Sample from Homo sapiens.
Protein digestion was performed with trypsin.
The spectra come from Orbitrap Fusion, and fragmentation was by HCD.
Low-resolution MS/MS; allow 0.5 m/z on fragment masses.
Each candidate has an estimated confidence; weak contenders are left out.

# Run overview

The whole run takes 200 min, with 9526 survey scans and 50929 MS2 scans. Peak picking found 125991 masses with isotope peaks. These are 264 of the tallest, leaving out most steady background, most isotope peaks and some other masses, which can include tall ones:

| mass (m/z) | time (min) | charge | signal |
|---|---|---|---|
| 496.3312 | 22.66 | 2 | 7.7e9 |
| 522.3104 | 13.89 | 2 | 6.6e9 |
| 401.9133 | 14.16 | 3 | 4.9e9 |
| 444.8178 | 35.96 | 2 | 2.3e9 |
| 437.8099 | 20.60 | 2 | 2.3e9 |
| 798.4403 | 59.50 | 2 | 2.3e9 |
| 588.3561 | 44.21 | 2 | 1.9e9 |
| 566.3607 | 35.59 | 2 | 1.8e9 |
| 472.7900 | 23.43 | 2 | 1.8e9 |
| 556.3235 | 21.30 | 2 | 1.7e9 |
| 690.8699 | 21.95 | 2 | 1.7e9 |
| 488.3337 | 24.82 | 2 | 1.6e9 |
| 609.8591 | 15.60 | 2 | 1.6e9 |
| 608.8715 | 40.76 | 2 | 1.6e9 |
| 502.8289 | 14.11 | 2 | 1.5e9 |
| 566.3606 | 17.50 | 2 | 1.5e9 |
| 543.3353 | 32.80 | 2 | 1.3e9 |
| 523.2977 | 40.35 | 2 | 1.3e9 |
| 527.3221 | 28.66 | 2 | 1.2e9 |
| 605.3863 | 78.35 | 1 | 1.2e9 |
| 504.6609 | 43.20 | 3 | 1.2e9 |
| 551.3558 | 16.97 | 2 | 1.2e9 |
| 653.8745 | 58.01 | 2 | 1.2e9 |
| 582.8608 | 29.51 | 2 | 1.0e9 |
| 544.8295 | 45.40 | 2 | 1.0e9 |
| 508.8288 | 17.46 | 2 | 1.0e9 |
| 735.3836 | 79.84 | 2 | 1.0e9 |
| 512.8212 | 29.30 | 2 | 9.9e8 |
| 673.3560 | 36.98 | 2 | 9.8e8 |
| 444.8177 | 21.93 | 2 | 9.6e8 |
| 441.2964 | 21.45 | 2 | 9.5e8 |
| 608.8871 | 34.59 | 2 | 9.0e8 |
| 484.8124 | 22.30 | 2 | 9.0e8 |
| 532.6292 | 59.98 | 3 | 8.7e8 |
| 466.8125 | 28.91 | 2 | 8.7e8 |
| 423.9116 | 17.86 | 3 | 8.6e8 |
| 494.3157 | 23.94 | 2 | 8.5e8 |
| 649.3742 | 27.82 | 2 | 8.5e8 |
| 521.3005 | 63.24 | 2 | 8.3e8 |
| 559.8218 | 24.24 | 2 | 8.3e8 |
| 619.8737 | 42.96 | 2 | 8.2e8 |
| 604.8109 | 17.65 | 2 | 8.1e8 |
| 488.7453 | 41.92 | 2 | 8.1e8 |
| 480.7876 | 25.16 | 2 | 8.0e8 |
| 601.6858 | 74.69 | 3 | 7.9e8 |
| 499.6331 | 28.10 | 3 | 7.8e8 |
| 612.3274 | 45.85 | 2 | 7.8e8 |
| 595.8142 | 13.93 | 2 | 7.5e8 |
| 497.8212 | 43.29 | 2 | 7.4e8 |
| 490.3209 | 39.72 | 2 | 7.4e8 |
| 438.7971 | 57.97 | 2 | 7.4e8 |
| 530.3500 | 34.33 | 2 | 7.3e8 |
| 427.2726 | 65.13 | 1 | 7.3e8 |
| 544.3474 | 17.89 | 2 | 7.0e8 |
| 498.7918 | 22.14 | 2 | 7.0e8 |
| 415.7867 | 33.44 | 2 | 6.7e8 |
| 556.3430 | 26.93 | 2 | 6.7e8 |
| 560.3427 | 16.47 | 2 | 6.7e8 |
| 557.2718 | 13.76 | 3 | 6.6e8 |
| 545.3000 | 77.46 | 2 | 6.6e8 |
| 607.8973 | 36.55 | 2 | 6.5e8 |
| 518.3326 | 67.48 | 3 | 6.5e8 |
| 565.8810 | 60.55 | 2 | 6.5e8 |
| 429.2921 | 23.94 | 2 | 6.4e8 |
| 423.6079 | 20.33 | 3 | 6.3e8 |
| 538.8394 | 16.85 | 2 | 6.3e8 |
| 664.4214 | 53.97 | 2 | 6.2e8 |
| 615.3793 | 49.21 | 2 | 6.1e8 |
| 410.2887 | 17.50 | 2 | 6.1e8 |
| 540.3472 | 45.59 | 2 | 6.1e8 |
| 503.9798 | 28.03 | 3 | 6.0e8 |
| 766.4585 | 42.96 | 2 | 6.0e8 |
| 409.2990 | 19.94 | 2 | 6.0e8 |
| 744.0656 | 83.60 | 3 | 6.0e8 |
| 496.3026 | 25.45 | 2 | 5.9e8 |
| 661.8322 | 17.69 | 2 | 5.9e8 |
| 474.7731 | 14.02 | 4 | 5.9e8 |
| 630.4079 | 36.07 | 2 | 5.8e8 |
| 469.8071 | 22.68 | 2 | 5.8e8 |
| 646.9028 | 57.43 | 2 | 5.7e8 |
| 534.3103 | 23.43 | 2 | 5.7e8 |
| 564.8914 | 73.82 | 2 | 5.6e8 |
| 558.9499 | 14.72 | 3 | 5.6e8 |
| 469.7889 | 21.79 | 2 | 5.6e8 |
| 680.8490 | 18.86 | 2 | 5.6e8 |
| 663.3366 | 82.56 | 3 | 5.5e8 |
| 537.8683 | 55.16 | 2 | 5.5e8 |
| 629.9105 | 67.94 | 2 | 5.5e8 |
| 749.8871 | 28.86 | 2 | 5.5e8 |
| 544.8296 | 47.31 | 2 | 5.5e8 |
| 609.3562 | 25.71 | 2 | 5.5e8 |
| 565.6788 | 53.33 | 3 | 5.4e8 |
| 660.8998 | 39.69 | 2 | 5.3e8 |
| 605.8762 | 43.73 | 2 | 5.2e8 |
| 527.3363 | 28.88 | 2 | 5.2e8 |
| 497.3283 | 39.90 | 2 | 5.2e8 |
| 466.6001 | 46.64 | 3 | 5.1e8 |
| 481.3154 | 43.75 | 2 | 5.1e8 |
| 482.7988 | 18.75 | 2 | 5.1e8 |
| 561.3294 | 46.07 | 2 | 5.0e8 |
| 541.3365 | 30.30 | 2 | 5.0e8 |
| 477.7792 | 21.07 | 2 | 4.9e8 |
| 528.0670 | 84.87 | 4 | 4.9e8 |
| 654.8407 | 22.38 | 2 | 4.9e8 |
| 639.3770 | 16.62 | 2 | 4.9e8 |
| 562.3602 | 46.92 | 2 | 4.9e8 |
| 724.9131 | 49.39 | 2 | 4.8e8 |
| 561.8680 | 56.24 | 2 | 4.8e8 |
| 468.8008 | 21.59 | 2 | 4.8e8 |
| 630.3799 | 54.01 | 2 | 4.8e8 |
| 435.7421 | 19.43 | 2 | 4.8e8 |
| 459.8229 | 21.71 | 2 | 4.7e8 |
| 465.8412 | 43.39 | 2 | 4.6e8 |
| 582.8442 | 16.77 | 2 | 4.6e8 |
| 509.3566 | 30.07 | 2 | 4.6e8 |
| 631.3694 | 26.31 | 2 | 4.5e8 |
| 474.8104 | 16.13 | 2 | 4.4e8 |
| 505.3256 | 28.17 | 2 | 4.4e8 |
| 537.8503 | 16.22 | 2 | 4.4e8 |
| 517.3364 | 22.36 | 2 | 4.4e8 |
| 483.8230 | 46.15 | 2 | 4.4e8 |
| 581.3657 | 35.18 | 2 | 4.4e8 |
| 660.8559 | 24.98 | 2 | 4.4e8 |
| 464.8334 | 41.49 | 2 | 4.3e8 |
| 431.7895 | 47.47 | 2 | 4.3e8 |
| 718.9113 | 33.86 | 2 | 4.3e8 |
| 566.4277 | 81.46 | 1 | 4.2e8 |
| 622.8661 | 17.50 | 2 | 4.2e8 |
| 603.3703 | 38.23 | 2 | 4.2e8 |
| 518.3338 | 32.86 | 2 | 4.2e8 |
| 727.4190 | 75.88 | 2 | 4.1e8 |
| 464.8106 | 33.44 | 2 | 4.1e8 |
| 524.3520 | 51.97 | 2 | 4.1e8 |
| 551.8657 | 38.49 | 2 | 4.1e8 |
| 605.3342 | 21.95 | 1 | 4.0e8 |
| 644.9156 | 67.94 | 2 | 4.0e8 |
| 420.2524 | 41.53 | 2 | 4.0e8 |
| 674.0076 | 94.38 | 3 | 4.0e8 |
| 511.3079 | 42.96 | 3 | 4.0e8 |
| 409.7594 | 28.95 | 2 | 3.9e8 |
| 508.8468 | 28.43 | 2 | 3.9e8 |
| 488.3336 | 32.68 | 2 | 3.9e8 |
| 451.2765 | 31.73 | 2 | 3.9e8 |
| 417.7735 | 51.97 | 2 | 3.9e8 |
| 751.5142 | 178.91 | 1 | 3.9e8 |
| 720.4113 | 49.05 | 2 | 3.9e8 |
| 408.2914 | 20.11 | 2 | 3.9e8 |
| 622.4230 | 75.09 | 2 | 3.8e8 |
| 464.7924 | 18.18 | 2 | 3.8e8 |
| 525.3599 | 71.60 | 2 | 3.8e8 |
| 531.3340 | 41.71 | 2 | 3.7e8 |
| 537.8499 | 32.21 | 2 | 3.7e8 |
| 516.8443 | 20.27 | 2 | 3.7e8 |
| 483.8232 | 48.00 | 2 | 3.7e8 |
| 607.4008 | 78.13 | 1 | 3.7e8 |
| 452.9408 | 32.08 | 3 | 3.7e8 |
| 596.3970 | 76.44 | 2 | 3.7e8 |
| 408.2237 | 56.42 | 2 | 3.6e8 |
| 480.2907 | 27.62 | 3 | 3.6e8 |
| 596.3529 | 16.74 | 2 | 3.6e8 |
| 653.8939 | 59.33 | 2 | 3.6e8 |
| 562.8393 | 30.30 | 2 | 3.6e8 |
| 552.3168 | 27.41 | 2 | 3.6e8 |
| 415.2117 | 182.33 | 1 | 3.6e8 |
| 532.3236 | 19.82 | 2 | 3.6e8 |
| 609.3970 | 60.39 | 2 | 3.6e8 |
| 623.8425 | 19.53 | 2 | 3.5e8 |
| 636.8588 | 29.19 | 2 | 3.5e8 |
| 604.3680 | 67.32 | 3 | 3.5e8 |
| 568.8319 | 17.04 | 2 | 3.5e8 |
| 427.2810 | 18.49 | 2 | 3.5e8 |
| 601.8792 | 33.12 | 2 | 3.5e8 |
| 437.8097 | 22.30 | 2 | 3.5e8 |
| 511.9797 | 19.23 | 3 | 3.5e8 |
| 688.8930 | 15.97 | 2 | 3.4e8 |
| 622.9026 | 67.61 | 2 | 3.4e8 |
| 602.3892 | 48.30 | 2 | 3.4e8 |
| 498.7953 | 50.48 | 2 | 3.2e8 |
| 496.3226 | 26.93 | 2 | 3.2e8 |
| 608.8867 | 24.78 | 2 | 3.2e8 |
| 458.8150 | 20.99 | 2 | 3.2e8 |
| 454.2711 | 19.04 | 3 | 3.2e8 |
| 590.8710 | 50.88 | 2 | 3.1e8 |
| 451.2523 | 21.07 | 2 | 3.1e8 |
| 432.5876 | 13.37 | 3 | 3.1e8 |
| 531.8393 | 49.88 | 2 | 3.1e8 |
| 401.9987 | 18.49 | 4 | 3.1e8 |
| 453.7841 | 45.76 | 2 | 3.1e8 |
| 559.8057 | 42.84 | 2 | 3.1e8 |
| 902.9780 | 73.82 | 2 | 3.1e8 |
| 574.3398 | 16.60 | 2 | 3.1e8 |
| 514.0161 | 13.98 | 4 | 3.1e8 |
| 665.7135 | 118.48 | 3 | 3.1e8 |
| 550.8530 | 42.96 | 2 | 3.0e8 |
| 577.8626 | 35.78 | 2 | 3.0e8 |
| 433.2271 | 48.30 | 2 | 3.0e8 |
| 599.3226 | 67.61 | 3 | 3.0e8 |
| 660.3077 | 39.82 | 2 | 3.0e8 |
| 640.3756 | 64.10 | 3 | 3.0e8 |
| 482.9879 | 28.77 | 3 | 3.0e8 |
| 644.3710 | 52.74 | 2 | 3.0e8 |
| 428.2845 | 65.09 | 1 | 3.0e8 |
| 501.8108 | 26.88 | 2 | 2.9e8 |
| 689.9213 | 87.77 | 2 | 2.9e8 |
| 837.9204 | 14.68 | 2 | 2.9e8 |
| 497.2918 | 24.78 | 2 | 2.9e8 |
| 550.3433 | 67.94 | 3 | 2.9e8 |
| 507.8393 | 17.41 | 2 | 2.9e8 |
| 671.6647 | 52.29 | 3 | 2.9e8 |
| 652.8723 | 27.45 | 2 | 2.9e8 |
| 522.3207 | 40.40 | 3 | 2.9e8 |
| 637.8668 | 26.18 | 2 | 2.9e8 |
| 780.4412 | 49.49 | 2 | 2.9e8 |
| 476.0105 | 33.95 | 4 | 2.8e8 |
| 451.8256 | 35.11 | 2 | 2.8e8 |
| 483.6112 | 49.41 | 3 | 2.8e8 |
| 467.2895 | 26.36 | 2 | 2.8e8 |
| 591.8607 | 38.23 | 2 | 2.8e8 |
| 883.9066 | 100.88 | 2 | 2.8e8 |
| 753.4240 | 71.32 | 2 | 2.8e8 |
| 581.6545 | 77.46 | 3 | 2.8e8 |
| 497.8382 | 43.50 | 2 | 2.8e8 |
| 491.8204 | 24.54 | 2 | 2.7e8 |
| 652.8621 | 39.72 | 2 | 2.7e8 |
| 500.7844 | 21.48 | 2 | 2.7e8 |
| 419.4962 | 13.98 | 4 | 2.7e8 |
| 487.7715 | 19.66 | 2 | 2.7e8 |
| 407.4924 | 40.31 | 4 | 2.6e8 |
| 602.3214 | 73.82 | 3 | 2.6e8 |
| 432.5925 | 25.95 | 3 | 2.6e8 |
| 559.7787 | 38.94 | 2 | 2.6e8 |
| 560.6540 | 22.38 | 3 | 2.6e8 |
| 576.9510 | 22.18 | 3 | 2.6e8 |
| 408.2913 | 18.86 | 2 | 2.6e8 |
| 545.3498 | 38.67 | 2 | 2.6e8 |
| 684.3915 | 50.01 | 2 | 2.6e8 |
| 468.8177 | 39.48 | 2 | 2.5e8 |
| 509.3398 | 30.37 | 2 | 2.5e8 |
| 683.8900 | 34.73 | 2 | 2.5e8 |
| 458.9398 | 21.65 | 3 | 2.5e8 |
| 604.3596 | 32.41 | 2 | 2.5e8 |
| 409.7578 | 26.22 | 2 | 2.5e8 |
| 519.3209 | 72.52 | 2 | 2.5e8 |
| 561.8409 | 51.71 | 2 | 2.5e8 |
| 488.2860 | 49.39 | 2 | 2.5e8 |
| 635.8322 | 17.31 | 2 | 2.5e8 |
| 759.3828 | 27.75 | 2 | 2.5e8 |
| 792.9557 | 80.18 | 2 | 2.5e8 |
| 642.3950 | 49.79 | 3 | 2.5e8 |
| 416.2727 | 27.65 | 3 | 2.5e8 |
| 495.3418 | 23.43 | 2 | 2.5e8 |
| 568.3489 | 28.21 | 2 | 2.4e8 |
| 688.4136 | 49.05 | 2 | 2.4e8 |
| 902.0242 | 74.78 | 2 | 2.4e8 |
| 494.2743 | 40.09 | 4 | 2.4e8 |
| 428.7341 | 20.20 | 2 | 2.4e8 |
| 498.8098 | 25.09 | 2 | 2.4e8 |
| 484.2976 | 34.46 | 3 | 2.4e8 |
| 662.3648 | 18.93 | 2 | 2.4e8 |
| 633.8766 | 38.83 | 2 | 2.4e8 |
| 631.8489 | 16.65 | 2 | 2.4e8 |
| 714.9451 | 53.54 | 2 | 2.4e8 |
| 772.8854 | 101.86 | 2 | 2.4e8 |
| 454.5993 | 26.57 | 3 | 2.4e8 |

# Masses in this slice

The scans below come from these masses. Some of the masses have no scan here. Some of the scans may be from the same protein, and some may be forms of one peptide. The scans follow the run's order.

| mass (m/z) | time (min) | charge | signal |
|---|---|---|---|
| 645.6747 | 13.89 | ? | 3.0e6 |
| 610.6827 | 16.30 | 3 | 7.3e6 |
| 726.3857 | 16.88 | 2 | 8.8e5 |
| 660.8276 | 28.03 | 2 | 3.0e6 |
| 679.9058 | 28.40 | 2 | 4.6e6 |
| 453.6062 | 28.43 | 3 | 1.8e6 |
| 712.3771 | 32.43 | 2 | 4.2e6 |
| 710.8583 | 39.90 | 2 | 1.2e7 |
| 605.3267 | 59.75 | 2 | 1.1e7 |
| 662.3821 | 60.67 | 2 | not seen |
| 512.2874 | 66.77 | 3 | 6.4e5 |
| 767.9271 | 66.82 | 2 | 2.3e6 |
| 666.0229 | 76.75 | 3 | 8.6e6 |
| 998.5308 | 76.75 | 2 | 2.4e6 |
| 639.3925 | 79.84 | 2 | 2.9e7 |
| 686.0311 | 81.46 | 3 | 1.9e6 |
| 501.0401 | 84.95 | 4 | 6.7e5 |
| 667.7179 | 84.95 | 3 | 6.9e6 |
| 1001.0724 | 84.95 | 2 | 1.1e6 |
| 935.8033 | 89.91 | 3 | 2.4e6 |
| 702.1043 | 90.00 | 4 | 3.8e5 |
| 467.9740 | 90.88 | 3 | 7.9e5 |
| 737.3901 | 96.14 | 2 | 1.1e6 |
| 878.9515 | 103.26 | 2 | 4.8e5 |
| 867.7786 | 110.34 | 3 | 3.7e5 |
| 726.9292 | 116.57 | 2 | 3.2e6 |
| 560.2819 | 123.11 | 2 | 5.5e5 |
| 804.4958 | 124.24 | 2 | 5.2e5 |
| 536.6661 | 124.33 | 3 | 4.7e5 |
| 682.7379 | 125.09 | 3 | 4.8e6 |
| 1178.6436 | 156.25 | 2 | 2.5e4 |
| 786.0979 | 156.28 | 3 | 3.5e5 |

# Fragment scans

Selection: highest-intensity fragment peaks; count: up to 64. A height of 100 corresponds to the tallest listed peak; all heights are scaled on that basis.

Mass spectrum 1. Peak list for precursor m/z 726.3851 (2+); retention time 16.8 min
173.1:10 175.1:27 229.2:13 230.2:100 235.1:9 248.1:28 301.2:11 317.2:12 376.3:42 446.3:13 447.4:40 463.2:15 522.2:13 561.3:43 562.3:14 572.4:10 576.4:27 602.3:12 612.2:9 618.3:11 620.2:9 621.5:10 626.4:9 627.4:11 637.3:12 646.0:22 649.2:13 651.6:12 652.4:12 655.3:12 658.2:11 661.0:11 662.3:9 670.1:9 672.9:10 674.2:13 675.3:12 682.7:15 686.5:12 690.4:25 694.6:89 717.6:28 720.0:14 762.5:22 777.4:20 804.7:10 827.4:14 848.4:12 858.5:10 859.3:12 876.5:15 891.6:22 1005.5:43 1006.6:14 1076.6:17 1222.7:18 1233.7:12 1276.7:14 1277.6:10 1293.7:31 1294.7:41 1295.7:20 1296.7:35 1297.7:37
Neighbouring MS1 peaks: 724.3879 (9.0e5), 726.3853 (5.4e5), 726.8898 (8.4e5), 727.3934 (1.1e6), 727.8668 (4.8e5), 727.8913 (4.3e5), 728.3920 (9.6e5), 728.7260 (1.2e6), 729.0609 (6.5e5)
Proposed peptide: [+229.1629]-SEDESVEAK[+229.1629] (prob. 99%)
From: Histone-lysine N-methyltransferase 2B (KMT2B, Q9UMN6)
Fragment annotation:
b7 1005.5
b3 561.3
y1 376.3
y2 447.4
prec-H2O++ 717.6
y3 576.4
b4 690.4
y6 891.6
y5 762.5
b5 777.4
b8 1076.6
b6 876.5
b3 M+1 562.3
b2 446.3
b1 317.2
a6 848.4
b6-H2O 858.5
a4 662.3

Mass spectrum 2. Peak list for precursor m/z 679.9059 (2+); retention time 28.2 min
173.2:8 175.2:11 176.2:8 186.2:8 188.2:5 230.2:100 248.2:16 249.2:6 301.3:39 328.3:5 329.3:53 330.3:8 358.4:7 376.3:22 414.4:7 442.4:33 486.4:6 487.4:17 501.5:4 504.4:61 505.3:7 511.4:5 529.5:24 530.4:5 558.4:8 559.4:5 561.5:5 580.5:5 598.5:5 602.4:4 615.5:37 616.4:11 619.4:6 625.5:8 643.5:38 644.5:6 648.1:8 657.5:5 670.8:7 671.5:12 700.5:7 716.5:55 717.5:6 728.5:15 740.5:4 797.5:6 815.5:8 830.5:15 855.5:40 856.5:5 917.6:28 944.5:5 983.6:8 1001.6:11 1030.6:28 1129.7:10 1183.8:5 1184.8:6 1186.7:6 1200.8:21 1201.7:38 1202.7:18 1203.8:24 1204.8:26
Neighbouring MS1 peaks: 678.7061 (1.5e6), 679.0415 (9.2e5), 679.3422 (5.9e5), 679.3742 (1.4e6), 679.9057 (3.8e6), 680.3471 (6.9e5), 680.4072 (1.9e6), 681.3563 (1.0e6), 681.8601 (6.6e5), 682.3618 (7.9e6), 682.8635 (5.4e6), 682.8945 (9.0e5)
Proposed peptide: [+229.1629]-VLSNPDQK[+229.1629] (prob. 99%)
From: Isoform 3 of Nuclear factor 1 X-type (NFIX, Q14938-3) (or a close relative)
Fragment annotation:
y2 504.4
y4 716.5
b1 329.3
b6 855.5
a1 301.3
b4 643.5
b2 442.4
y7 1030.6
y6 917.6
b3 529.5
y1 376.3
y2-NH3 487.4
y5 830.5
b4-H2O 625.5
b7 983.6
a2 414.4
y2 M+1 505.3
y1-H2O 358.4
y2-H2O 486.4
y4 M+1 717.5
y3 619.4
b4 M+1 644.5
b3 M+1 530.4
b3-H2O 511.4
b6 M+1 856.5
b5 740.5
a3 501.5
y3-NH3 602.4

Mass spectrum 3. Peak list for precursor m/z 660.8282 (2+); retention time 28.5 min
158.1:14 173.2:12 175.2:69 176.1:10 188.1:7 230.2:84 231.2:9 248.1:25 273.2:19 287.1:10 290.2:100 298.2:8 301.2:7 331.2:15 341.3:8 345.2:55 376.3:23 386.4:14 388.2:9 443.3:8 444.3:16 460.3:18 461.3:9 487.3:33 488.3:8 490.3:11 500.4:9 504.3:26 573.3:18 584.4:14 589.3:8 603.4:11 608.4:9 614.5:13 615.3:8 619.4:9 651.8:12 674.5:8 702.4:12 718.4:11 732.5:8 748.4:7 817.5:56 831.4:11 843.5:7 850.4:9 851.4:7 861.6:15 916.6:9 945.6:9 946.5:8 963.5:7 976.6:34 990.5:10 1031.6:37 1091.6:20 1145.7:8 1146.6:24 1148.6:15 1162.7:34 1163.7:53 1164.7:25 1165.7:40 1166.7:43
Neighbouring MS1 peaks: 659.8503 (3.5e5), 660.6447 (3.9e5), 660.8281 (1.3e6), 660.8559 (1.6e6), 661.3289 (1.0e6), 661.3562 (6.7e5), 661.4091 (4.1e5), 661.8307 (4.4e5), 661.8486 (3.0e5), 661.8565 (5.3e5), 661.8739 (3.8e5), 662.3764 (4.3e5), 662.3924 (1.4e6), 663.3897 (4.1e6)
Proposed peptide: [+229.1629]-TLEEDVDDR (prob. 99%)
From: Nucleolar GTP-binding protein 2 (GNL2, Q13823)
Fragment annotation:
y2 290.2
y1 175.2
b5 817.5
b7 1031.6
y4 504.3
b8 1146.6
y2-NH3 273.2
b3 573.3
b2 444.3
b1 331.2
y1-NH3 158.1
prec-H2O++ 651.8
b4 702.4
y8 990.5
b6 916.6
y3-NH3 388.2
y5 619.4
a4 674.5
y6 748.4
y5-H2O++ 301.2

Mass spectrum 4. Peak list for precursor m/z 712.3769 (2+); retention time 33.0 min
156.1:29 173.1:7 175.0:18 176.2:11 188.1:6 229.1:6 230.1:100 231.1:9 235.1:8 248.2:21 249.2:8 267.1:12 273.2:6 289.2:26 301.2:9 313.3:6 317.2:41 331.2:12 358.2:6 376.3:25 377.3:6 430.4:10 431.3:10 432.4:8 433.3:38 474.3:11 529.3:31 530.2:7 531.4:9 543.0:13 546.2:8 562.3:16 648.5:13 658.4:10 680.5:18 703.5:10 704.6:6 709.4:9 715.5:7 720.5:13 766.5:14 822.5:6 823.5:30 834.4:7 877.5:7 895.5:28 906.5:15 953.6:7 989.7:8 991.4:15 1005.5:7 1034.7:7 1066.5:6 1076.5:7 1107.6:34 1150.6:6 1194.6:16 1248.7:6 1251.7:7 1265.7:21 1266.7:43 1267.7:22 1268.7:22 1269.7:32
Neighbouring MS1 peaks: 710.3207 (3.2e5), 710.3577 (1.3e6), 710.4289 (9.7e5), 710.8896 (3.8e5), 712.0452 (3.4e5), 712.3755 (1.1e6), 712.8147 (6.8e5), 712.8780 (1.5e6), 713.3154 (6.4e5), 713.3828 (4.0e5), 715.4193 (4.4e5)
Proposed peptide: [+229.1629]-SPDEGFEGK[+229.1629] (prob. 99%)
From: Putative N-acetylated-alpha-linked acidic dipeptidase (FOLH1B, Q9HBA9) (or a close relative)
Fragment annotation:
b1 317.2
y2 433.3
y8 1107.6
b3 529.3
y6 895.5
a1 289.2
y1 376.3
y3 562.3
b7 991.4
y5 766.5
prec-H2O++ 703.5
b4 658.4
y4 709.4
b3 M+1 530.2
y6-H2O 877.5
a6 834.4
b5 715.5
y1 M+1 377.3

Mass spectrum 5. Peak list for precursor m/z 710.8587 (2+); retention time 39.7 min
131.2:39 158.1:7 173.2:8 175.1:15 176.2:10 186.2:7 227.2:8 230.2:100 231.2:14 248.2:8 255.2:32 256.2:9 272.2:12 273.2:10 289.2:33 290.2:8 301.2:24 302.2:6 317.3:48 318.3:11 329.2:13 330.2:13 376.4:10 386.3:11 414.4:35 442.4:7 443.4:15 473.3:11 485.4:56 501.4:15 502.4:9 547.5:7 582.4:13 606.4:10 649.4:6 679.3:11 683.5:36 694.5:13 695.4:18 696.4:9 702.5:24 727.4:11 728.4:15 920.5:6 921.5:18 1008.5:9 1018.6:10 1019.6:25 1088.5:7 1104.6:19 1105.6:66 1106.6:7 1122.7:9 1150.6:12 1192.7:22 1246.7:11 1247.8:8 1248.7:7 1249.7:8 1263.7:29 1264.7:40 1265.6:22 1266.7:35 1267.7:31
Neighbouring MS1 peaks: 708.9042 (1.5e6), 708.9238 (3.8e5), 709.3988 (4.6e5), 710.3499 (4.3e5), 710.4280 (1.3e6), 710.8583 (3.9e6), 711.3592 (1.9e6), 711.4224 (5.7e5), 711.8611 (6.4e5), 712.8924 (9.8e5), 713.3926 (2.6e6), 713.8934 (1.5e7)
Proposed peptide: [+229.1629]-SPSPEFSGMPR (prob. 99%)
From: Putative N-acetylated-alpha-linked acidic dipeptidase (FOLH1B, Q9HBA9) (or a close relative)
Fragment annotation:
b1 317.3
b2 414.4
a1 289.2
y2-NH3 255.2
y10 1104.6
y4-NH3 443.4
b3 501.4
y1 175.1
y6 694.5
y2 272.2
b10 1246.7
a3 473.3
a2 or y3-NH3 386.3
b5 727.4
b8 1018.6
b10 M+1 1247.8
y4-H2O 442.4
y5 547.5
y1-NH3 158.1
y8 920.5

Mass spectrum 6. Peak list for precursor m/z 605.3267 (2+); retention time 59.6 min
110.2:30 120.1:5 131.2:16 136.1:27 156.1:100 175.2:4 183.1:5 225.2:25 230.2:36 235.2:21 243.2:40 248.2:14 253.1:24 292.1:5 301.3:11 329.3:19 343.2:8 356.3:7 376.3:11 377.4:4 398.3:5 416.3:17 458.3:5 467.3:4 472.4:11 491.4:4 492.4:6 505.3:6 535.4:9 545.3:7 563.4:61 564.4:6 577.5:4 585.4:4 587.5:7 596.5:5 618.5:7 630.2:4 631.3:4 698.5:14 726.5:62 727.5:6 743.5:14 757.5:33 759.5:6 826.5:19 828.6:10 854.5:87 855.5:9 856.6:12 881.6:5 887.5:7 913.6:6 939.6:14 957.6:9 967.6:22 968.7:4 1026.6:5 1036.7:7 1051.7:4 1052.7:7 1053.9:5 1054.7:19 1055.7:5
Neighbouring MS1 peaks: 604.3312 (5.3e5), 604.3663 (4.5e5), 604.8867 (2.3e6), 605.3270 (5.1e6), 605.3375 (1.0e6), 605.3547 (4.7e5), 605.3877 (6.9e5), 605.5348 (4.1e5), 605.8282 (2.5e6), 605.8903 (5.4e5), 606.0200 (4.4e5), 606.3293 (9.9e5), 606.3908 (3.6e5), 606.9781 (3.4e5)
Proposed peptide: [+229.1629]-VSFYQLSH (prob. 99%)
From: Sarcoplasmic/endoplasmic reticulum calcium ATPase 2 (ATP2A2, P16615)
Fragment annotation:
y1 156.1
b5 854.5
b4 726.5
b3 563.4
y2 243.2
immonium H 110.2
immonium Y 136.1
y2-H2O 225.2
b6 967.6
b1 329.3
b7 1054.7
a5 826.5
b2 416.3
a6 939.6
a4 698.5
a1 301.3
a3 535.4
b5 M+1 855.5
b7-H2O 1036.7
y3 356.3
b3-H2O 545.3
b4 M+1 727.5
b3 M+1 564.4
b7 M+1 1055.7
a7 1026.6
prec-H2O++ 596.5
immonium F 120.1
b2-H2O 398.3
y7 881.6
y4-NH3 467.3
b6 M+1 968.7

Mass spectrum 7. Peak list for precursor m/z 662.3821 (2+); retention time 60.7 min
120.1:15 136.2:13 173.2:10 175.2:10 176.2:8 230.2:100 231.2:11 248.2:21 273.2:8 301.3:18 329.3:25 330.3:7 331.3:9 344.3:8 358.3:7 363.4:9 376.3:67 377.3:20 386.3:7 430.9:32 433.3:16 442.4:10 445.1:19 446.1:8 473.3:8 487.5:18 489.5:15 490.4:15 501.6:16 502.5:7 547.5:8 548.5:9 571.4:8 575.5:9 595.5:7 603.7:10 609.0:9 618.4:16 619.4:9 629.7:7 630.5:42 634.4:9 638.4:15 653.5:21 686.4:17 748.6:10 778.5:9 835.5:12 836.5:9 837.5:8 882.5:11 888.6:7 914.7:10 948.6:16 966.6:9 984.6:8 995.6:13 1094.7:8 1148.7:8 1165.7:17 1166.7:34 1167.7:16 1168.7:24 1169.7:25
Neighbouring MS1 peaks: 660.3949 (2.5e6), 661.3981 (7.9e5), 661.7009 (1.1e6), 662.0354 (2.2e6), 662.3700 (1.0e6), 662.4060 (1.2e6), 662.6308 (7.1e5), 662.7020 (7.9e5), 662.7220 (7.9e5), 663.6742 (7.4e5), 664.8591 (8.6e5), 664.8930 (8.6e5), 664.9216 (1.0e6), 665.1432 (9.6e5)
Proposed peptide: [+229.1629]-VIEDFDK[+229.1629] (prob. 95%)
From: Testis-specific Y-encoded-like protein 2 (TSPYL2, Q9H2G4)
Fragment annotation:
y1 376.3
b1 329.3
prec-H2O++ 653.5
a1 301.3
b4 686.4
b6 948.6
immonium F 120.1
y3 638.4
y6 995.6
y5 882.5
b2 442.4
y2-H2O 473.3
b3 571.4
y1-H2O 358.3

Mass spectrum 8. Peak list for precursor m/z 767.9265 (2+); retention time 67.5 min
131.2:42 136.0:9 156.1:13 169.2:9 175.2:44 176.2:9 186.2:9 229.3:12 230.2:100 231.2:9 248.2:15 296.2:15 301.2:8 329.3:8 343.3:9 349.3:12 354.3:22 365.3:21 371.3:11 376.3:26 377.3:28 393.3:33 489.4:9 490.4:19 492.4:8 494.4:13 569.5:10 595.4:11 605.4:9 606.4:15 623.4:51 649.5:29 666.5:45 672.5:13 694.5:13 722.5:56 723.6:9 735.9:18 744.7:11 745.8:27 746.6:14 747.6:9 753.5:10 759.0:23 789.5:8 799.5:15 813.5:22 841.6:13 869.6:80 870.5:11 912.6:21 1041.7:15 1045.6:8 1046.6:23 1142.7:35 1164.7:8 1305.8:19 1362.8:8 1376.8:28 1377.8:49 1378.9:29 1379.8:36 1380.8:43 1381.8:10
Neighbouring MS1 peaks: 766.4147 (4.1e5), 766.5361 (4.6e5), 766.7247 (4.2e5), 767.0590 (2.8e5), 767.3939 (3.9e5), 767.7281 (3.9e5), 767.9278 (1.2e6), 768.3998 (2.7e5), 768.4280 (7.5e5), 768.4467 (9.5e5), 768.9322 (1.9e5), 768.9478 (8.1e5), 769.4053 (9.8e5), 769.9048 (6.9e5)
Proposed peptide: [+229.1629]-YTEVFPPTPVR (prob. 99%)
From: Nucleolar protein 6 (NOL6, Q9H6R4)
Fragment annotation:
b5 869.6
b4 722.5
b3 623.4
y6 666.5
y1 175.2
y10 1142.7
b1 393.3
y6-NH3 649.5
prec-H2O++ 759.0
y3-NH3 354.3
y7 813.5
a1 365.3
y8 912.6
y9 1041.7
a5 841.6
b2 494.4
a4 694.5
b5 M+1 870.5
y3 371.3
a3 595.4
y5 569.5
b3-H2O 605.4
b4 M+1 723.6
immonium Y 136.0
b8 1164.7
b7-H2O 1045.6

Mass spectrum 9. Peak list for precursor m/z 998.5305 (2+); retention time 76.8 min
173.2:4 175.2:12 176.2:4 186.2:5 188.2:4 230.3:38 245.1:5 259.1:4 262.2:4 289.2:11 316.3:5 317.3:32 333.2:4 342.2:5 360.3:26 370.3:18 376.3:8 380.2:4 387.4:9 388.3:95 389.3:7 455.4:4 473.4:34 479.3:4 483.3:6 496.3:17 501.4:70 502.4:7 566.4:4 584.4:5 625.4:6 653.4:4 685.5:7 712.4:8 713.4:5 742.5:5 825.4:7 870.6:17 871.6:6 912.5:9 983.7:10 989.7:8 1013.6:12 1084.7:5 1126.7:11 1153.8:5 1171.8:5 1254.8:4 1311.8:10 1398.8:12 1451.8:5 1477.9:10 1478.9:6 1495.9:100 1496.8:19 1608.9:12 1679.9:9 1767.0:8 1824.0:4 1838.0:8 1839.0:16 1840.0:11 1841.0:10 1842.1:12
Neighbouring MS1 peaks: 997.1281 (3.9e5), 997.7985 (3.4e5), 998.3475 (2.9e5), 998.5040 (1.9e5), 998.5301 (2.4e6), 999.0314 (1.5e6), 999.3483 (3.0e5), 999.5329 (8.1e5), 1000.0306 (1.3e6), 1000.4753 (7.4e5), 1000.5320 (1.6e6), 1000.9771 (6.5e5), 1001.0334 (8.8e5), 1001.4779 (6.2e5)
Proposed peptide: [+229.1629]-SALPSGQLTSLSEYASR (prob. 99%)
From: Heat shock protein 75 kDa, mitochondrial (TRAP1, Q12931)
Fragment annotation:
y14 1495.9
b2 388.3
b3 501.4
a3 473.4
b1 317.3
a2 360.3
y14 M+1 1496.8
b2-H2O 370.3
b7 870.6
y4 496.3
y15 1608.9
y13 1398.8
y9 1013.6
y1 175.2
a1 289.2
y10 1126.7
y14-H2O 1477.9
b8 983.7
y12 1311.8
y8 912.5
y16 1679.9
prec-H2O++ 989.7
y6 712.4
b2 M+1 389.3
b5 685.5
b3 M+1 502.4
y7 825.4
b3-H2O 483.3
b7 M+1 871.6
y5 625.4
b10-H2O 1153.8
b9 1084.7
y3-NH3 316.3
b10 1171.8
b6 742.5
y4-NH3 479.3
y2 262.2
y11 1254.8
y3 333.2

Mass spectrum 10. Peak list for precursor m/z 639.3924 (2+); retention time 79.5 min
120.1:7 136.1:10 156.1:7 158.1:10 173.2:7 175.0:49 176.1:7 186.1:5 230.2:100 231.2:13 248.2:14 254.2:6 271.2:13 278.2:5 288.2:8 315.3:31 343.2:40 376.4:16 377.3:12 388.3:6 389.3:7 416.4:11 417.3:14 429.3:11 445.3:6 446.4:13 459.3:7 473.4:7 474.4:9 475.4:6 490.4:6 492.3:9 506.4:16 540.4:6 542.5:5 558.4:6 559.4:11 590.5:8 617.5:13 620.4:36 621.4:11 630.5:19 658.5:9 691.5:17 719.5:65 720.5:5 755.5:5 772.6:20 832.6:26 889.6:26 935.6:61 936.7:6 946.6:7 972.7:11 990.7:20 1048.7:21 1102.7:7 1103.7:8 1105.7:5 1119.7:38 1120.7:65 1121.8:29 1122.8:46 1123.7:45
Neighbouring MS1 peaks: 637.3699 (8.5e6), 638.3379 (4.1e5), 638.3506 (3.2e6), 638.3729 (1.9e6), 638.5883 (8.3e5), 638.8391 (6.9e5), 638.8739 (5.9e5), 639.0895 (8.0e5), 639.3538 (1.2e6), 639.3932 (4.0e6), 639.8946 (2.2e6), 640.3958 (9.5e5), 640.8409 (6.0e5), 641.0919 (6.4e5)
Proposed peptide: [+229.1629]-IYNVIGTLR (prob. 99%)
From: Putative N-acetylated-alpha-linked acidic dipeptidase (FOLH1B, Q9HBA9) (or a close relative)
Fragment annotation:
b4 719.5
y8 935.6
y1 175.0
b1 343.2
b3 620.4
a1 315.3
b6 889.6
b5 832.6
b7 990.7
y7 772.6
prec-H2O++ 630.5
a4 691.5
b2 506.4
y4 446.4
y5 559.4
y4-NH3 429.3
b7-H2O 972.7
b3 M+1 621.4
y1-NH3 158.1
immonium Y 136.1
y6 658.5
b8 1103.7
y2 288.2
y3 389.3
y8-H2O++ 459.3
y8 M+1 936.7
y7-NH3 755.5
y5-NH3 542.5
b4 M+1 720.5

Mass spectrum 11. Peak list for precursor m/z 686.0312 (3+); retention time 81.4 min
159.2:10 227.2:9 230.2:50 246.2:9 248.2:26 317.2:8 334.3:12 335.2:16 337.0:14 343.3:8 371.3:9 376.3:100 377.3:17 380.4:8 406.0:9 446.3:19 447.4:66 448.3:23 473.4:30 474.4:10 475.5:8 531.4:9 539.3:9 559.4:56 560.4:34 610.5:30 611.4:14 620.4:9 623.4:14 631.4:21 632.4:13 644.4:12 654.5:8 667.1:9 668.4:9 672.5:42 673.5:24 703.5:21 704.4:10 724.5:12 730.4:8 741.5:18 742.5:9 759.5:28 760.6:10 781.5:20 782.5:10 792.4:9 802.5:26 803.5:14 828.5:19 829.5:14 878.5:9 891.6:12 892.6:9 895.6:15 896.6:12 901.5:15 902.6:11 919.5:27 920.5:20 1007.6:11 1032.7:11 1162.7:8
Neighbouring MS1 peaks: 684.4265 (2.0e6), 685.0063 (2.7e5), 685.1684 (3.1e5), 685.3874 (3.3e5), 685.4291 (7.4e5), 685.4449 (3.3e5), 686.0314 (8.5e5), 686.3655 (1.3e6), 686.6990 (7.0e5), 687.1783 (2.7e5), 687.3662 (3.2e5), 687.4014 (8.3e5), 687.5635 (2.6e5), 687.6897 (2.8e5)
Proposed peptide: [+229.1629]-SELISC[+57.0215]IENGNYAK[+229.1629] (prob. 99%)
From: Bromodomain-containing protein 1 (BRD1, O95696)
Fragment annotation:
y1 376.3
y2 447.4
b3 559.4
b4 672.5
y3 610.5
b5 759.5
b6 919.5
b4 M+1 673.5
y2 M+1 448.3
y5 781.5
b6 M+1 920.5
b2 446.3
b5-H2O 741.5
y1 M+1 377.3
b6-H2O 901.5
y6 895.6
y3 M+1 611.4
y4 724.5
a6 891.6
y7-NH3 1007.6
b7 1032.7
b5 M+1 760.6
y5 M+1 782.5
b10++ 667.1
a3 531.4
y6-NH3 878.5
b5-H2O M+1 742.5
b1 317.2

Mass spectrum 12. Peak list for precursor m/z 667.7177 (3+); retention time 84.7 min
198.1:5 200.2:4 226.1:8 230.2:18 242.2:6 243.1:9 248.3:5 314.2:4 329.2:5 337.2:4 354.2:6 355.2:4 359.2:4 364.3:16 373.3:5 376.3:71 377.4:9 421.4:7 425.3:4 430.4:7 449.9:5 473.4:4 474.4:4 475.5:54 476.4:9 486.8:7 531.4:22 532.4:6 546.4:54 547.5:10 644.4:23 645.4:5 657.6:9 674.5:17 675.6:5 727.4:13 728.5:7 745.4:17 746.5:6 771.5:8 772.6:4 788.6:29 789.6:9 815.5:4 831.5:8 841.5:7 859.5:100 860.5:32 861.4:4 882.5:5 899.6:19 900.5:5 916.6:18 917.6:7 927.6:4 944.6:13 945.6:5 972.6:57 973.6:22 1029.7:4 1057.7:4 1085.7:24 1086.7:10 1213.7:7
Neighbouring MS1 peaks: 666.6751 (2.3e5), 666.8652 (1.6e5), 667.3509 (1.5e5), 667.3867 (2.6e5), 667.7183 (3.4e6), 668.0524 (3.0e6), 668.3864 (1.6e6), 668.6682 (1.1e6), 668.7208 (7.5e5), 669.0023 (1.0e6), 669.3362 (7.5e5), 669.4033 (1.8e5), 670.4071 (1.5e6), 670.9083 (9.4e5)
Proposed peptide: [+229.1629]-EGDLTNLLQNQAVK[+229.1629] (prob. 99%)
From: Fanconi anemia group I protein (FANCI, Q9NVI1)
Fragment annotation:
b6 859.5
y1 376.3
b7 972.6
y3 546.4
y2 475.5
b6 M+1 860.5
y5 788.6
b8 1085.7
b4 644.4
b3 531.4
b7 M+1 973.6
y6-NH3 899.6
y6 916.6
y4 674.5
b5 745.4
b5-H2O 727.4
a7 944.6
b8 M+1 1086.7
y3 M+1 547.5
y4-NH3 657.6
y1 M+1 377.4
y5 M+1 789.6
y2 M+1 476.4
a6 831.5
y5-NH3 771.5
b7++ 486.8
b9 1213.7
b6-H2O 841.5
y6 M+1 917.6
b5 M+1 746.5
b3 M+1 532.4
y6-NH3 M+1 900.5
y4 M+1 675.6
b4 M+1 645.4
y5-NH3 M+1 772.6
y7 1029.7

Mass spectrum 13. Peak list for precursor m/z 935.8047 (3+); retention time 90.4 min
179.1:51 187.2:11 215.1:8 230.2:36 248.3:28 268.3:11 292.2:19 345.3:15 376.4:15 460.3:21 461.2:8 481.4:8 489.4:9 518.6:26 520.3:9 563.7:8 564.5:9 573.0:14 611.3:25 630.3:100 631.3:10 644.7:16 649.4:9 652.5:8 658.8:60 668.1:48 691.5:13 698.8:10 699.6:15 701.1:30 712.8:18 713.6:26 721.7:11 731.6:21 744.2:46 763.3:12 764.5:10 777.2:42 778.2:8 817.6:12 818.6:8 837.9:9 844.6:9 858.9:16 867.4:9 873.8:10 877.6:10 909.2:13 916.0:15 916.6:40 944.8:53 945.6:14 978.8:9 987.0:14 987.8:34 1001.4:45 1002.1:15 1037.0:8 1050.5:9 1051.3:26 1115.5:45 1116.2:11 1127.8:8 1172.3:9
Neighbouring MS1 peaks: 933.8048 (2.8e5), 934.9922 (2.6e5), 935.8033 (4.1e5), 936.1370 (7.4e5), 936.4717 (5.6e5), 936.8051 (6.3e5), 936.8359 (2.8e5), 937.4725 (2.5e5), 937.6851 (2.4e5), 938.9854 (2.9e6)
Proposed peptide: [+229.1629]-DDK[+229.1629]PVNC[+57.0215]HQYDGLVELATIC[+57.0215] (prob. 99%)
From: Sarcoplasmic/endoplasmic reticulum calcium ATPase 2 (ATP2A2, P16615)
Fragment annotation:
b12+++ 630.3
b12++ 944.8
y1 179.1
b13+++ 668.1
b15+++ 744.2
b15++ 1115.5
b13++ 1001.4
b9++ 777.2
b14+++ 701.1
b11+++ 611.3
b2 460.3
y2 292.2
b8++ 712.8
b7++ 644.7
b10++ 858.9
b1 345.3
b11++ 916.0
b3 817.6
b6++ 564.5
b14++ 1050.5
b2 M+1 461.2
b6 1127.8
b3 M+1 818.6

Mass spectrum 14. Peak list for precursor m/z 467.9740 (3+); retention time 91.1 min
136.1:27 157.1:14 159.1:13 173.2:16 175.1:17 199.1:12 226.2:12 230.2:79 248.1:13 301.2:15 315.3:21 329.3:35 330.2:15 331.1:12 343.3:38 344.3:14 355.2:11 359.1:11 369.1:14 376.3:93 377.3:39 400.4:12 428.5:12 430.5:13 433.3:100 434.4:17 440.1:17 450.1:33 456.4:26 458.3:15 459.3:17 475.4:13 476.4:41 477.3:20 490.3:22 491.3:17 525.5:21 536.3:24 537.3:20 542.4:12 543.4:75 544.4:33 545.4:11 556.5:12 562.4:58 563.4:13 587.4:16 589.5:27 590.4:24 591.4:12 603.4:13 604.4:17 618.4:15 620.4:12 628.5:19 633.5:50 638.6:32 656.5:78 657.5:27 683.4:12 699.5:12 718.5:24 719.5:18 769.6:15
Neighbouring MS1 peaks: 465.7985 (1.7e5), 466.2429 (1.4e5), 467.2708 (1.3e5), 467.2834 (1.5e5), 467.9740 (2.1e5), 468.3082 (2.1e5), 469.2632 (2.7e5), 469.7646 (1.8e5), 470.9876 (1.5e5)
Proposed peptide: [+229.1629]-IISIIAEGK[+229.1629] (prob. 99%)
From: Ran-binding protein 6 (RANBP6, O60518)
Fragment annotation:
y2 433.3
y1 376.3
b4 656.5
b3 543.4
y3 562.4
y4 633.5
b7-H2O++ 476.4
b1 343.3
b3 M+1 544.4
b4 M+1 657.5
b2 456.4
a1 315.3
y2 M+1 434.4
b5 769.6
y3 M+1 563.4
y6++ 430.5

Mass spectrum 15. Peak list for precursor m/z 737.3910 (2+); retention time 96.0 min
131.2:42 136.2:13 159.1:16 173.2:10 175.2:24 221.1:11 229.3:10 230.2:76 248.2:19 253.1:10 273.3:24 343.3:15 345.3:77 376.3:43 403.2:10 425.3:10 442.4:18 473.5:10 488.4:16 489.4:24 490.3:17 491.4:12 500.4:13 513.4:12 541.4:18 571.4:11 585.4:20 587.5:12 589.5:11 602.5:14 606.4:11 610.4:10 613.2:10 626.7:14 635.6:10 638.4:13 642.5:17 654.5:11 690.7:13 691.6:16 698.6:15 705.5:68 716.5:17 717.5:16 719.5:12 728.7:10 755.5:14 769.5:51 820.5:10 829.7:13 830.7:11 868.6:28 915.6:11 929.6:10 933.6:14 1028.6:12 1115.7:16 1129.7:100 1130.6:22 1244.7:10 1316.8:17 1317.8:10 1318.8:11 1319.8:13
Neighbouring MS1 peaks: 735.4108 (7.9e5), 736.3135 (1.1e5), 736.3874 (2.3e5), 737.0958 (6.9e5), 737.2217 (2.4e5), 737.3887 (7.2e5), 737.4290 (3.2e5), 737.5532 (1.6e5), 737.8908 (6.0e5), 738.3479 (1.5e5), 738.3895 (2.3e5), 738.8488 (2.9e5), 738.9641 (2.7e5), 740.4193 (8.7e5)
Proposed peptide: [+229.1629]-DPVLDVWNMR (prob. 99%)
From: NADH dehydrogenase [ubiquinone] 1 beta subcomplex subunit 11, mitochondrial (NDUFB11, Q9NX14)
Fragment annotation:
y9 1129.7
b1 345.3
y5 705.5
b5 769.5
b6 868.6
y1 175.2
y9 M+1 1130.6
b2 442.4
b3 541.4
immonium W 159.1
y7 933.6
a3 513.4
y4 606.4
b4 654.5
y7-H2O 915.6
y6 820.5
prec-H2O++ 728.7

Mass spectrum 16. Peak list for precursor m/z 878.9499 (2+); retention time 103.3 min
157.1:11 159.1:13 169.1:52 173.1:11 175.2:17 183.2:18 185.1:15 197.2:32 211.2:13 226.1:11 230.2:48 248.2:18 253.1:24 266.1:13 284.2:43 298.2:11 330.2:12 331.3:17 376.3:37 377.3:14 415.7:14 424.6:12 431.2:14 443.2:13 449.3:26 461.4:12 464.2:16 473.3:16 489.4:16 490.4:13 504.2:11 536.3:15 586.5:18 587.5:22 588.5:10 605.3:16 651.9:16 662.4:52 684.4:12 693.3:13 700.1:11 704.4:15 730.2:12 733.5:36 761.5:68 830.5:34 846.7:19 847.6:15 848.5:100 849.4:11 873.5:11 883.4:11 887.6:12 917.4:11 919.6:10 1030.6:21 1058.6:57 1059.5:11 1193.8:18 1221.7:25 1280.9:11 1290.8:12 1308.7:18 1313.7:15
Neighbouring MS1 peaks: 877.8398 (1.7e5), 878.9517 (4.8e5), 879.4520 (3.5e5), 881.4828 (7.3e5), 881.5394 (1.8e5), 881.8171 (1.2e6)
Proposed peptide: unassigned

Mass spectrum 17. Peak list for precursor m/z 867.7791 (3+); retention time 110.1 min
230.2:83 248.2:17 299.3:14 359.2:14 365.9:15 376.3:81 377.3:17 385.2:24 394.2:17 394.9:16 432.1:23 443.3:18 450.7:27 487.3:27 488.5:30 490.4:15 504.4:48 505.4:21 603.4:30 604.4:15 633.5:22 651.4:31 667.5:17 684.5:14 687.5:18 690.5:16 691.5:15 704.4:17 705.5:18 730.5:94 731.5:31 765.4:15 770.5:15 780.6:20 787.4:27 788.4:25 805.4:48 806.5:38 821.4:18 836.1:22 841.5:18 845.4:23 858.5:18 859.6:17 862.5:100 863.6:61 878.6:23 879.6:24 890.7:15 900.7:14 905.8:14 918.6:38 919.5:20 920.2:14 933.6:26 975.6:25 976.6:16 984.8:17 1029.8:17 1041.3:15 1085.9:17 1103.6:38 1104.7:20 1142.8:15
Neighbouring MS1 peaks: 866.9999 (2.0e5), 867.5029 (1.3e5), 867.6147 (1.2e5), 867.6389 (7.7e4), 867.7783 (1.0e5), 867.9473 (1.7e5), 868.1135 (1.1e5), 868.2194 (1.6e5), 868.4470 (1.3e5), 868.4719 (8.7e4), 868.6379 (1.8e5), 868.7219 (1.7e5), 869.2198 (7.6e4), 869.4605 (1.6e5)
Proposed peptide: [+229.1629]-AAAC[+57.0215]TTLGQMATDFAPNFQK[+229.1629] (prob. 99%)
From: Ran-binding protein 6 (RANBP6, O60518)
Fragment annotation:
y5 862.5
y1 376.3
y5 M+1 863.6
b6 805.4
y2 504.4
b9 1103.6
b7 918.6
y3 651.4
b8++ 488.5
b4 603.4
y2-NH3 487.3
b6-H2O 787.4
y6 933.6
b8 975.6
y3-H2O 633.5
y2 M+1 505.4
b7 M+1 919.5
b9 M+1 1104.7
b3 443.3
y1 M+1 377.3
b5 704.4
b8 M+1 976.6
y4 765.4
b4 M+1 604.4
y10++ 684.5

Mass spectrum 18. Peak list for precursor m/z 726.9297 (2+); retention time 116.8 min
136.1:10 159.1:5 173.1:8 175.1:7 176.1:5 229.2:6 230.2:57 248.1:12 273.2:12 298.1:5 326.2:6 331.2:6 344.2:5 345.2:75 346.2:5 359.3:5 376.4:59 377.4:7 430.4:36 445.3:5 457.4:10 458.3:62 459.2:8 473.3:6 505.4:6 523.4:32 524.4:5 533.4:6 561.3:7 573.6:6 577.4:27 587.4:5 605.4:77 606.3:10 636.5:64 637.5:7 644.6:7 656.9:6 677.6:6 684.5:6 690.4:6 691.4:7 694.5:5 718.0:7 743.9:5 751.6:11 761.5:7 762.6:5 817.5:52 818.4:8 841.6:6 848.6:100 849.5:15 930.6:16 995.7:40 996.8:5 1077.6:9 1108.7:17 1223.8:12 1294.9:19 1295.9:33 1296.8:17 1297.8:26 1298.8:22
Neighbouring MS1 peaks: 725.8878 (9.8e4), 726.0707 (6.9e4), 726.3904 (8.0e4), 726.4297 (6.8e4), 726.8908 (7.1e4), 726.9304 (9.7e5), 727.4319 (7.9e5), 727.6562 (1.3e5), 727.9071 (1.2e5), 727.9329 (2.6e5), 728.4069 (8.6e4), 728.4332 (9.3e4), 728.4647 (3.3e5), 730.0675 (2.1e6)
Proposed peptide: [+229.1629]-DIFPDLFK[+229.1629] (prob. 99%)
From: Non-structural maintenance of chromosomes element 3 homolog (NSMCE3, Q96MG7)
Fragment annotation:
y5 848.6
b3 605.4
b1 345.2
y3 636.5
b2 458.3
y1 376.4
b5 817.5
y6 995.7
a2 430.4
y2 523.4
a3 577.4
y7 1108.7
b6 930.6
y5 M+1 849.5
y4 751.6
b3 M+1 606.3
b7 1077.6
b2 M+1 459.2
b5 M+1 818.4
y1 M+1 377.4
y3 M+1 637.5
prec-H2O++ 718.0
b4-H2O 684.5
y2-H2O 505.4
y2 M+1 524.4
y6 M+1 996.8
b3-H2O 587.4
y1-NH3 359.3

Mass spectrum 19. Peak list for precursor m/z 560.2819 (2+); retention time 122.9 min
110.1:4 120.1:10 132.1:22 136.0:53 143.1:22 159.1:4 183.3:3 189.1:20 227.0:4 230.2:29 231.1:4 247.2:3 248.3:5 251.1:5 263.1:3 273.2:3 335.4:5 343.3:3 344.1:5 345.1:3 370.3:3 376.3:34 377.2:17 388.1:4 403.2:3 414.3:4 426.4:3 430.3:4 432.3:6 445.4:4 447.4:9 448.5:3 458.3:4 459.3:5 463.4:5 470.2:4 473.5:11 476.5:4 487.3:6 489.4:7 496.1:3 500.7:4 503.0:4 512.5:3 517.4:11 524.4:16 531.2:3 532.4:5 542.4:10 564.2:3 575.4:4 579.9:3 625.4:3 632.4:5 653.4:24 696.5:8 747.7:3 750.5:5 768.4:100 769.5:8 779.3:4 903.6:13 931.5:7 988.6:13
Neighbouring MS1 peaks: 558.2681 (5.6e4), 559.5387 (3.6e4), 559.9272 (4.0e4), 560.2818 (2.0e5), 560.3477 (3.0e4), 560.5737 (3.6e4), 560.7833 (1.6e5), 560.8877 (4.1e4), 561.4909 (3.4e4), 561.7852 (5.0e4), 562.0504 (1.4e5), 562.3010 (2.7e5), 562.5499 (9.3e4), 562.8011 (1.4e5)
Proposed peptide: [+229.1629]-FFEDYGL (prob. 98%)
From: Heat shock protein 75 kDa, mitochondrial (TRAP1, Q12931)
Fragment annotation:
b4 768.4
immonium Y 136.0
b3 653.4
y1 132.1
y2 189.1
b1 377.2
b2 524.4
b6 988.6
a5 903.6
immonium F 120.1
b4 M+1 769.5
b5 931.5
b4-H2O 750.5
a3 625.4

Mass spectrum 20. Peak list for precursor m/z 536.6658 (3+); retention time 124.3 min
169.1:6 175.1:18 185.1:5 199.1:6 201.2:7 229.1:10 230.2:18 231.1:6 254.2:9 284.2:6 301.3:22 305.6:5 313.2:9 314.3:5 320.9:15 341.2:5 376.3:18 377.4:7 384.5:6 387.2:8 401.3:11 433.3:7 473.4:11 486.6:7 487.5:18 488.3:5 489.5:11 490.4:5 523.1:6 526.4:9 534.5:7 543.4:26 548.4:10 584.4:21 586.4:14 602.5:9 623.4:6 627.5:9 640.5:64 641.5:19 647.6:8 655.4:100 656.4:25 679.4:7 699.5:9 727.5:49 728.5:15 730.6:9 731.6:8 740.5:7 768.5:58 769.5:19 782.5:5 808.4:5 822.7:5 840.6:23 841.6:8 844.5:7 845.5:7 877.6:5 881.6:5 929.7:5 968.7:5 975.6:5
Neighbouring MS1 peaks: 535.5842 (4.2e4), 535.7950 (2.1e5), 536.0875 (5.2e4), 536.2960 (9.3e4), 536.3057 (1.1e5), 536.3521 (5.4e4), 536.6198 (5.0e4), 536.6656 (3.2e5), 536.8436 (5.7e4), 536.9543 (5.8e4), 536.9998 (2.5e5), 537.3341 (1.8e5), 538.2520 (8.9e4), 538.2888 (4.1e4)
Proposed peptide: [+229.1629]-APWALLSPGVLVR (prob. 99%)
From: Palmitoyltransferase ZDHHC12 (ZDHHC12, Q96GR4)
Fragment annotation:
b4 655.4
y6 640.5
b5 768.5
y7 727.5
y5 543.4
b4 M+1 656.4
y8 840.6
b1 301.3
b3 584.4
y6 M+1 641.5
b5 M+1 769.5
y1 175.1
y7 M+1 728.5
y6++ 320.9
y5-NH3 526.4
b10-H2O++ 602.5
y8 M+1 841.6
y3 387.2
a5 740.5
y6-NH3 623.4
b7 968.7
b6 881.6

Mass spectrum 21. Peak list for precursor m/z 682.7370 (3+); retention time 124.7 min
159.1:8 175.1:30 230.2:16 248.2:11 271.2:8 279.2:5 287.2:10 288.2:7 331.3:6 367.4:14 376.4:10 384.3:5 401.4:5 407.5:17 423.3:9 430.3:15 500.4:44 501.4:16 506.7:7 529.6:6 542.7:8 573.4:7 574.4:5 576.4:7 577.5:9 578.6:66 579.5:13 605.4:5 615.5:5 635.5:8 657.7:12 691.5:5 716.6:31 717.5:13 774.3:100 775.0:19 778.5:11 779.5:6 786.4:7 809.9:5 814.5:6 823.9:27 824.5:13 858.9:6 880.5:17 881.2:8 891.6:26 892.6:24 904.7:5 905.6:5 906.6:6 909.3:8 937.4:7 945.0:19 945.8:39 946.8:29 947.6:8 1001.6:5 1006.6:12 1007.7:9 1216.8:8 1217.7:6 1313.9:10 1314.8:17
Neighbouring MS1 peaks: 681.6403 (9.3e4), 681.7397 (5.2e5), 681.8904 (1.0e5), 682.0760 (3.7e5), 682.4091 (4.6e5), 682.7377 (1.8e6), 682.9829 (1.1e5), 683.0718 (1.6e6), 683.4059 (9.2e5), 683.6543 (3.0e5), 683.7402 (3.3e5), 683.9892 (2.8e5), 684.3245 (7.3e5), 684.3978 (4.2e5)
Proposed peptide: [+229.1629]-TVFRPPLDIYDVLIR (prob. 99%)
From: Nucleolar protein 6 (NOL6, Q9H6R4)
Fragment annotation:
b11++ 774.3
b8++ 578.6
y4 500.4
b10++ 716.6
y1 175.1
b12++ 823.9
y7 891.6
b13++ 880.5
y4 M+1 501.4
b2 430.3
b4++ 367.4
y11++ 657.7
y8 1006.6
y6 778.5
y11 1313.9
b3 577.5
y8 M+1 1007.7
y2-NH3 271.2
y10 1216.8
y6 M+1 779.5
b12-H2O++ 814.5
b1 331.3
y10 M+1 1217.7
y3 401.4
y5 615.5
y3-NH3 384.3

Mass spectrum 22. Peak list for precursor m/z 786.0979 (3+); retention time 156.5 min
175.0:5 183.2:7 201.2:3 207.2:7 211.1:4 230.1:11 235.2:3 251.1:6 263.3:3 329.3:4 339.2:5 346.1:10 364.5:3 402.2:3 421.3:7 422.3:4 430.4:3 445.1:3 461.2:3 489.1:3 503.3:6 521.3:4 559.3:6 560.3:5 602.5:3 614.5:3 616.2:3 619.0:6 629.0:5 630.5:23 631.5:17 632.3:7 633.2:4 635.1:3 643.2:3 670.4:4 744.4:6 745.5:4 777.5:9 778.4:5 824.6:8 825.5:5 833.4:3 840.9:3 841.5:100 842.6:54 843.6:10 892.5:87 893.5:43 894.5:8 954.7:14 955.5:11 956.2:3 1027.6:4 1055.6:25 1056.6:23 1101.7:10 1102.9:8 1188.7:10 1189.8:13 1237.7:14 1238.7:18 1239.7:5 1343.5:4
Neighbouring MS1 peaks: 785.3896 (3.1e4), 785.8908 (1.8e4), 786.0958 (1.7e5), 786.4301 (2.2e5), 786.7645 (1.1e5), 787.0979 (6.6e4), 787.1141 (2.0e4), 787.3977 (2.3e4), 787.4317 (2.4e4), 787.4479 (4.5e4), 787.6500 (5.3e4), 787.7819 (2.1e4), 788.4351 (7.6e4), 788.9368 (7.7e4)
Proposed peptide: [+229.1629]-VTEAFDYLSFLPLQTVQR (prob. 99%)
From: Fanconi anemia group I protein (FANCI, Q9NVI1)
Fragment annotation:
y7 841.5
b6 892.5
y7 M+1 842.6
b6 M+1 893.5
b7 1055.6
b4 630.5
y8 954.7
b9-H2O 1237.7
y9 1101.7
y10 1188.7
b5 777.5
y9 M+1 1102.9
y7-NH3 824.6
y7++ 421.3
y4 503.3
b3 559.3
y6 744.4
b5 M+1 778.4
y7-NH3 M+1 825.5
b1 329.3
b2 430.4
y3 402.2
y5-NH3 614.5

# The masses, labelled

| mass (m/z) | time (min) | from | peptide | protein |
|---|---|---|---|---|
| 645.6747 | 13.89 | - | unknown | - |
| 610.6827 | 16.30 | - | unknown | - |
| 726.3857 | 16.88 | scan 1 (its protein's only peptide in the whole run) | [+229.1629]-SEDESVEAK[+229.1629] | KMT2B (rests on one peptide) |
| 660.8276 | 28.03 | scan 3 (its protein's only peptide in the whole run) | [+229.1629]-TLEEDVDDR | GNL2 (rests on one peptide) |
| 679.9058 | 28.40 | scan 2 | [+229.1629]-VLSNPDQK[+229.1629] | NFIX (or a close relative) |
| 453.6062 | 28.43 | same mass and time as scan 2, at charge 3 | [+229.1629]-VLSNPDQK[+229.1629] | NFIX (or a close relative) |
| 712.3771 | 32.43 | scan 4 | [+229.1629]-SPDEGFEGK[+229.1629] | FOLH1B (or a close relative) |
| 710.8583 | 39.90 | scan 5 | [+229.1629]-SPSPEFSGMPR | FOLH1B (or a close relative) |
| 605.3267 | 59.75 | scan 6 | [+229.1629]-VSFYQLSH | ATP2A2 |
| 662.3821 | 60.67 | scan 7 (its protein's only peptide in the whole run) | [+229.1629]-VIEDFDK[+229.1629] | TSPYL2 (rests on one peptide) |
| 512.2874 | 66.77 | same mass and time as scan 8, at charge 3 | [+229.1629]-YTEVFPPTPVR | NOL6 |
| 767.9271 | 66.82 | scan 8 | [+229.1629]-YTEVFPPTPVR | NOL6 |
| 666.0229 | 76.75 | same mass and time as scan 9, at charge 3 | [+229.1629]-SALPSGQLTSLSEYASR | TRAP1 |
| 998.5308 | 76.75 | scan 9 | [+229.1629]-SALPSGQLTSLSEYASR | TRAP1 |
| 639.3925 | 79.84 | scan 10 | [+229.1629]-IYNVIGTLR | FOLH1B (or a close relative) |
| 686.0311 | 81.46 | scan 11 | [+229.1629]-SELISC[+57.0215]IENGNYAK[+229.1629] | BRD1 |
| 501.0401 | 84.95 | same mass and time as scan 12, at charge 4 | [+229.1629]-EGDLTNLLQNQAVK[+229.1629] | FANCI |
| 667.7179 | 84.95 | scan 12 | [+229.1629]-EGDLTNLLQNQAVK[+229.1629] | FANCI |
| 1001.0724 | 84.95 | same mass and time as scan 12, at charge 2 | [+229.1629]-EGDLTNLLQNQAVK[+229.1629] | FANCI |
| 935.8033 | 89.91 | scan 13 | [+229.1629]-DDK[+229.1629]PVNC[+57.0215]HQYDGLVELATIC[+57.0215] | ATP2A2 |
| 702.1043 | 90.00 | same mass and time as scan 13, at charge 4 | [+229.1629]-DDK[+229.1629]PVNC[+57.0215]HQYDGLVELATIC[+57.0215] | ATP2A2 |
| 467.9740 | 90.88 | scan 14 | [+229.1629]-IISIIAEGK[+229.1629] | RANBP6 |
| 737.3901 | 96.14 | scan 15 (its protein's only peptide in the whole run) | [+229.1629]-DPVLDVWNMR | NDUFB11 (rests on one peptide) |
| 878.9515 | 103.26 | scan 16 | unknown | - |
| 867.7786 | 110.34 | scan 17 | [+229.1629]-AAAC[+57.0215]TTLGQMATDFAPNFQK[+229.1629] | RANBP6 |
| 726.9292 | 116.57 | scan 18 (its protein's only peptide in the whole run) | [+229.1629]-DIFPDLFK[+229.1629] | NSMCE3 (rests on one peptide) |
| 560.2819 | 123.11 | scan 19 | [+229.1629]-FFEDYGL | TRAP1 |
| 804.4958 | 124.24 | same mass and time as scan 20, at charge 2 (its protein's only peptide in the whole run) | [+229.1629]-APWALLSPGVLVR | ZDHHC12 (rests on one peptide) |
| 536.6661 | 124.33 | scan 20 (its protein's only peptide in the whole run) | [+229.1629]-APWALLSPGVLVR | ZDHHC12 (rests on one peptide) |
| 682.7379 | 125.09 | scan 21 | [+229.1629]-TVFRPPLDIYDVLIR | NOL6 |
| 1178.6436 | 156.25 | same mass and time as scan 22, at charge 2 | [+229.1629]-VTEAFDYLSFLPLQTVQR | FANCI |
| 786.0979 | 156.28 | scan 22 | [+229.1629]-VTEAFDYLSFLPLQTVQR | FANCI |

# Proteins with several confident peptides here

- Scans 4, 5 and 10: 3 peptides of Putative N-acetylated-alpha-linked acidic dipeptidase (FOLH1B, Q9HBA9). These scans cover residues 47-55, 175-183 and 193-203 of its 442 residues. Each could also come from a close relative.
- Scans 6 and 13: 2 peptides of Sarcoplasmic/endoplasmic reticulum calcium ATPase 2 (ATP2A2, P16615). These scans cover residues 398-417 and 864-871 of its 1042 residues.
- Scans 8 and 21: 2 peptides of Nucleolar protein 6 (NOL6, Q9H6R4). These scans cover residues 695-705 and 999-1013 of its 1146 residues.
- Scans 9 and 19: 2 peptides of Heat shock protein 75 kDa, mitochondrial (TRAP1, Q12931). These scans cover residues 440-446 and 473-489 of its 704 residues.
- Scans 12 and 22: 2 peptides of Fanconi anemia group I protein (FANCI, Q9NVI1). These scans cover residues 26-39 and 481-498 of its 1328 residues.
- Scans 14 and 17: 2 peptides of Ran-binding protein 6 (RANBP6, O60518). These scans cover residues 425-444 and 1046-1054 of its 1105 residues.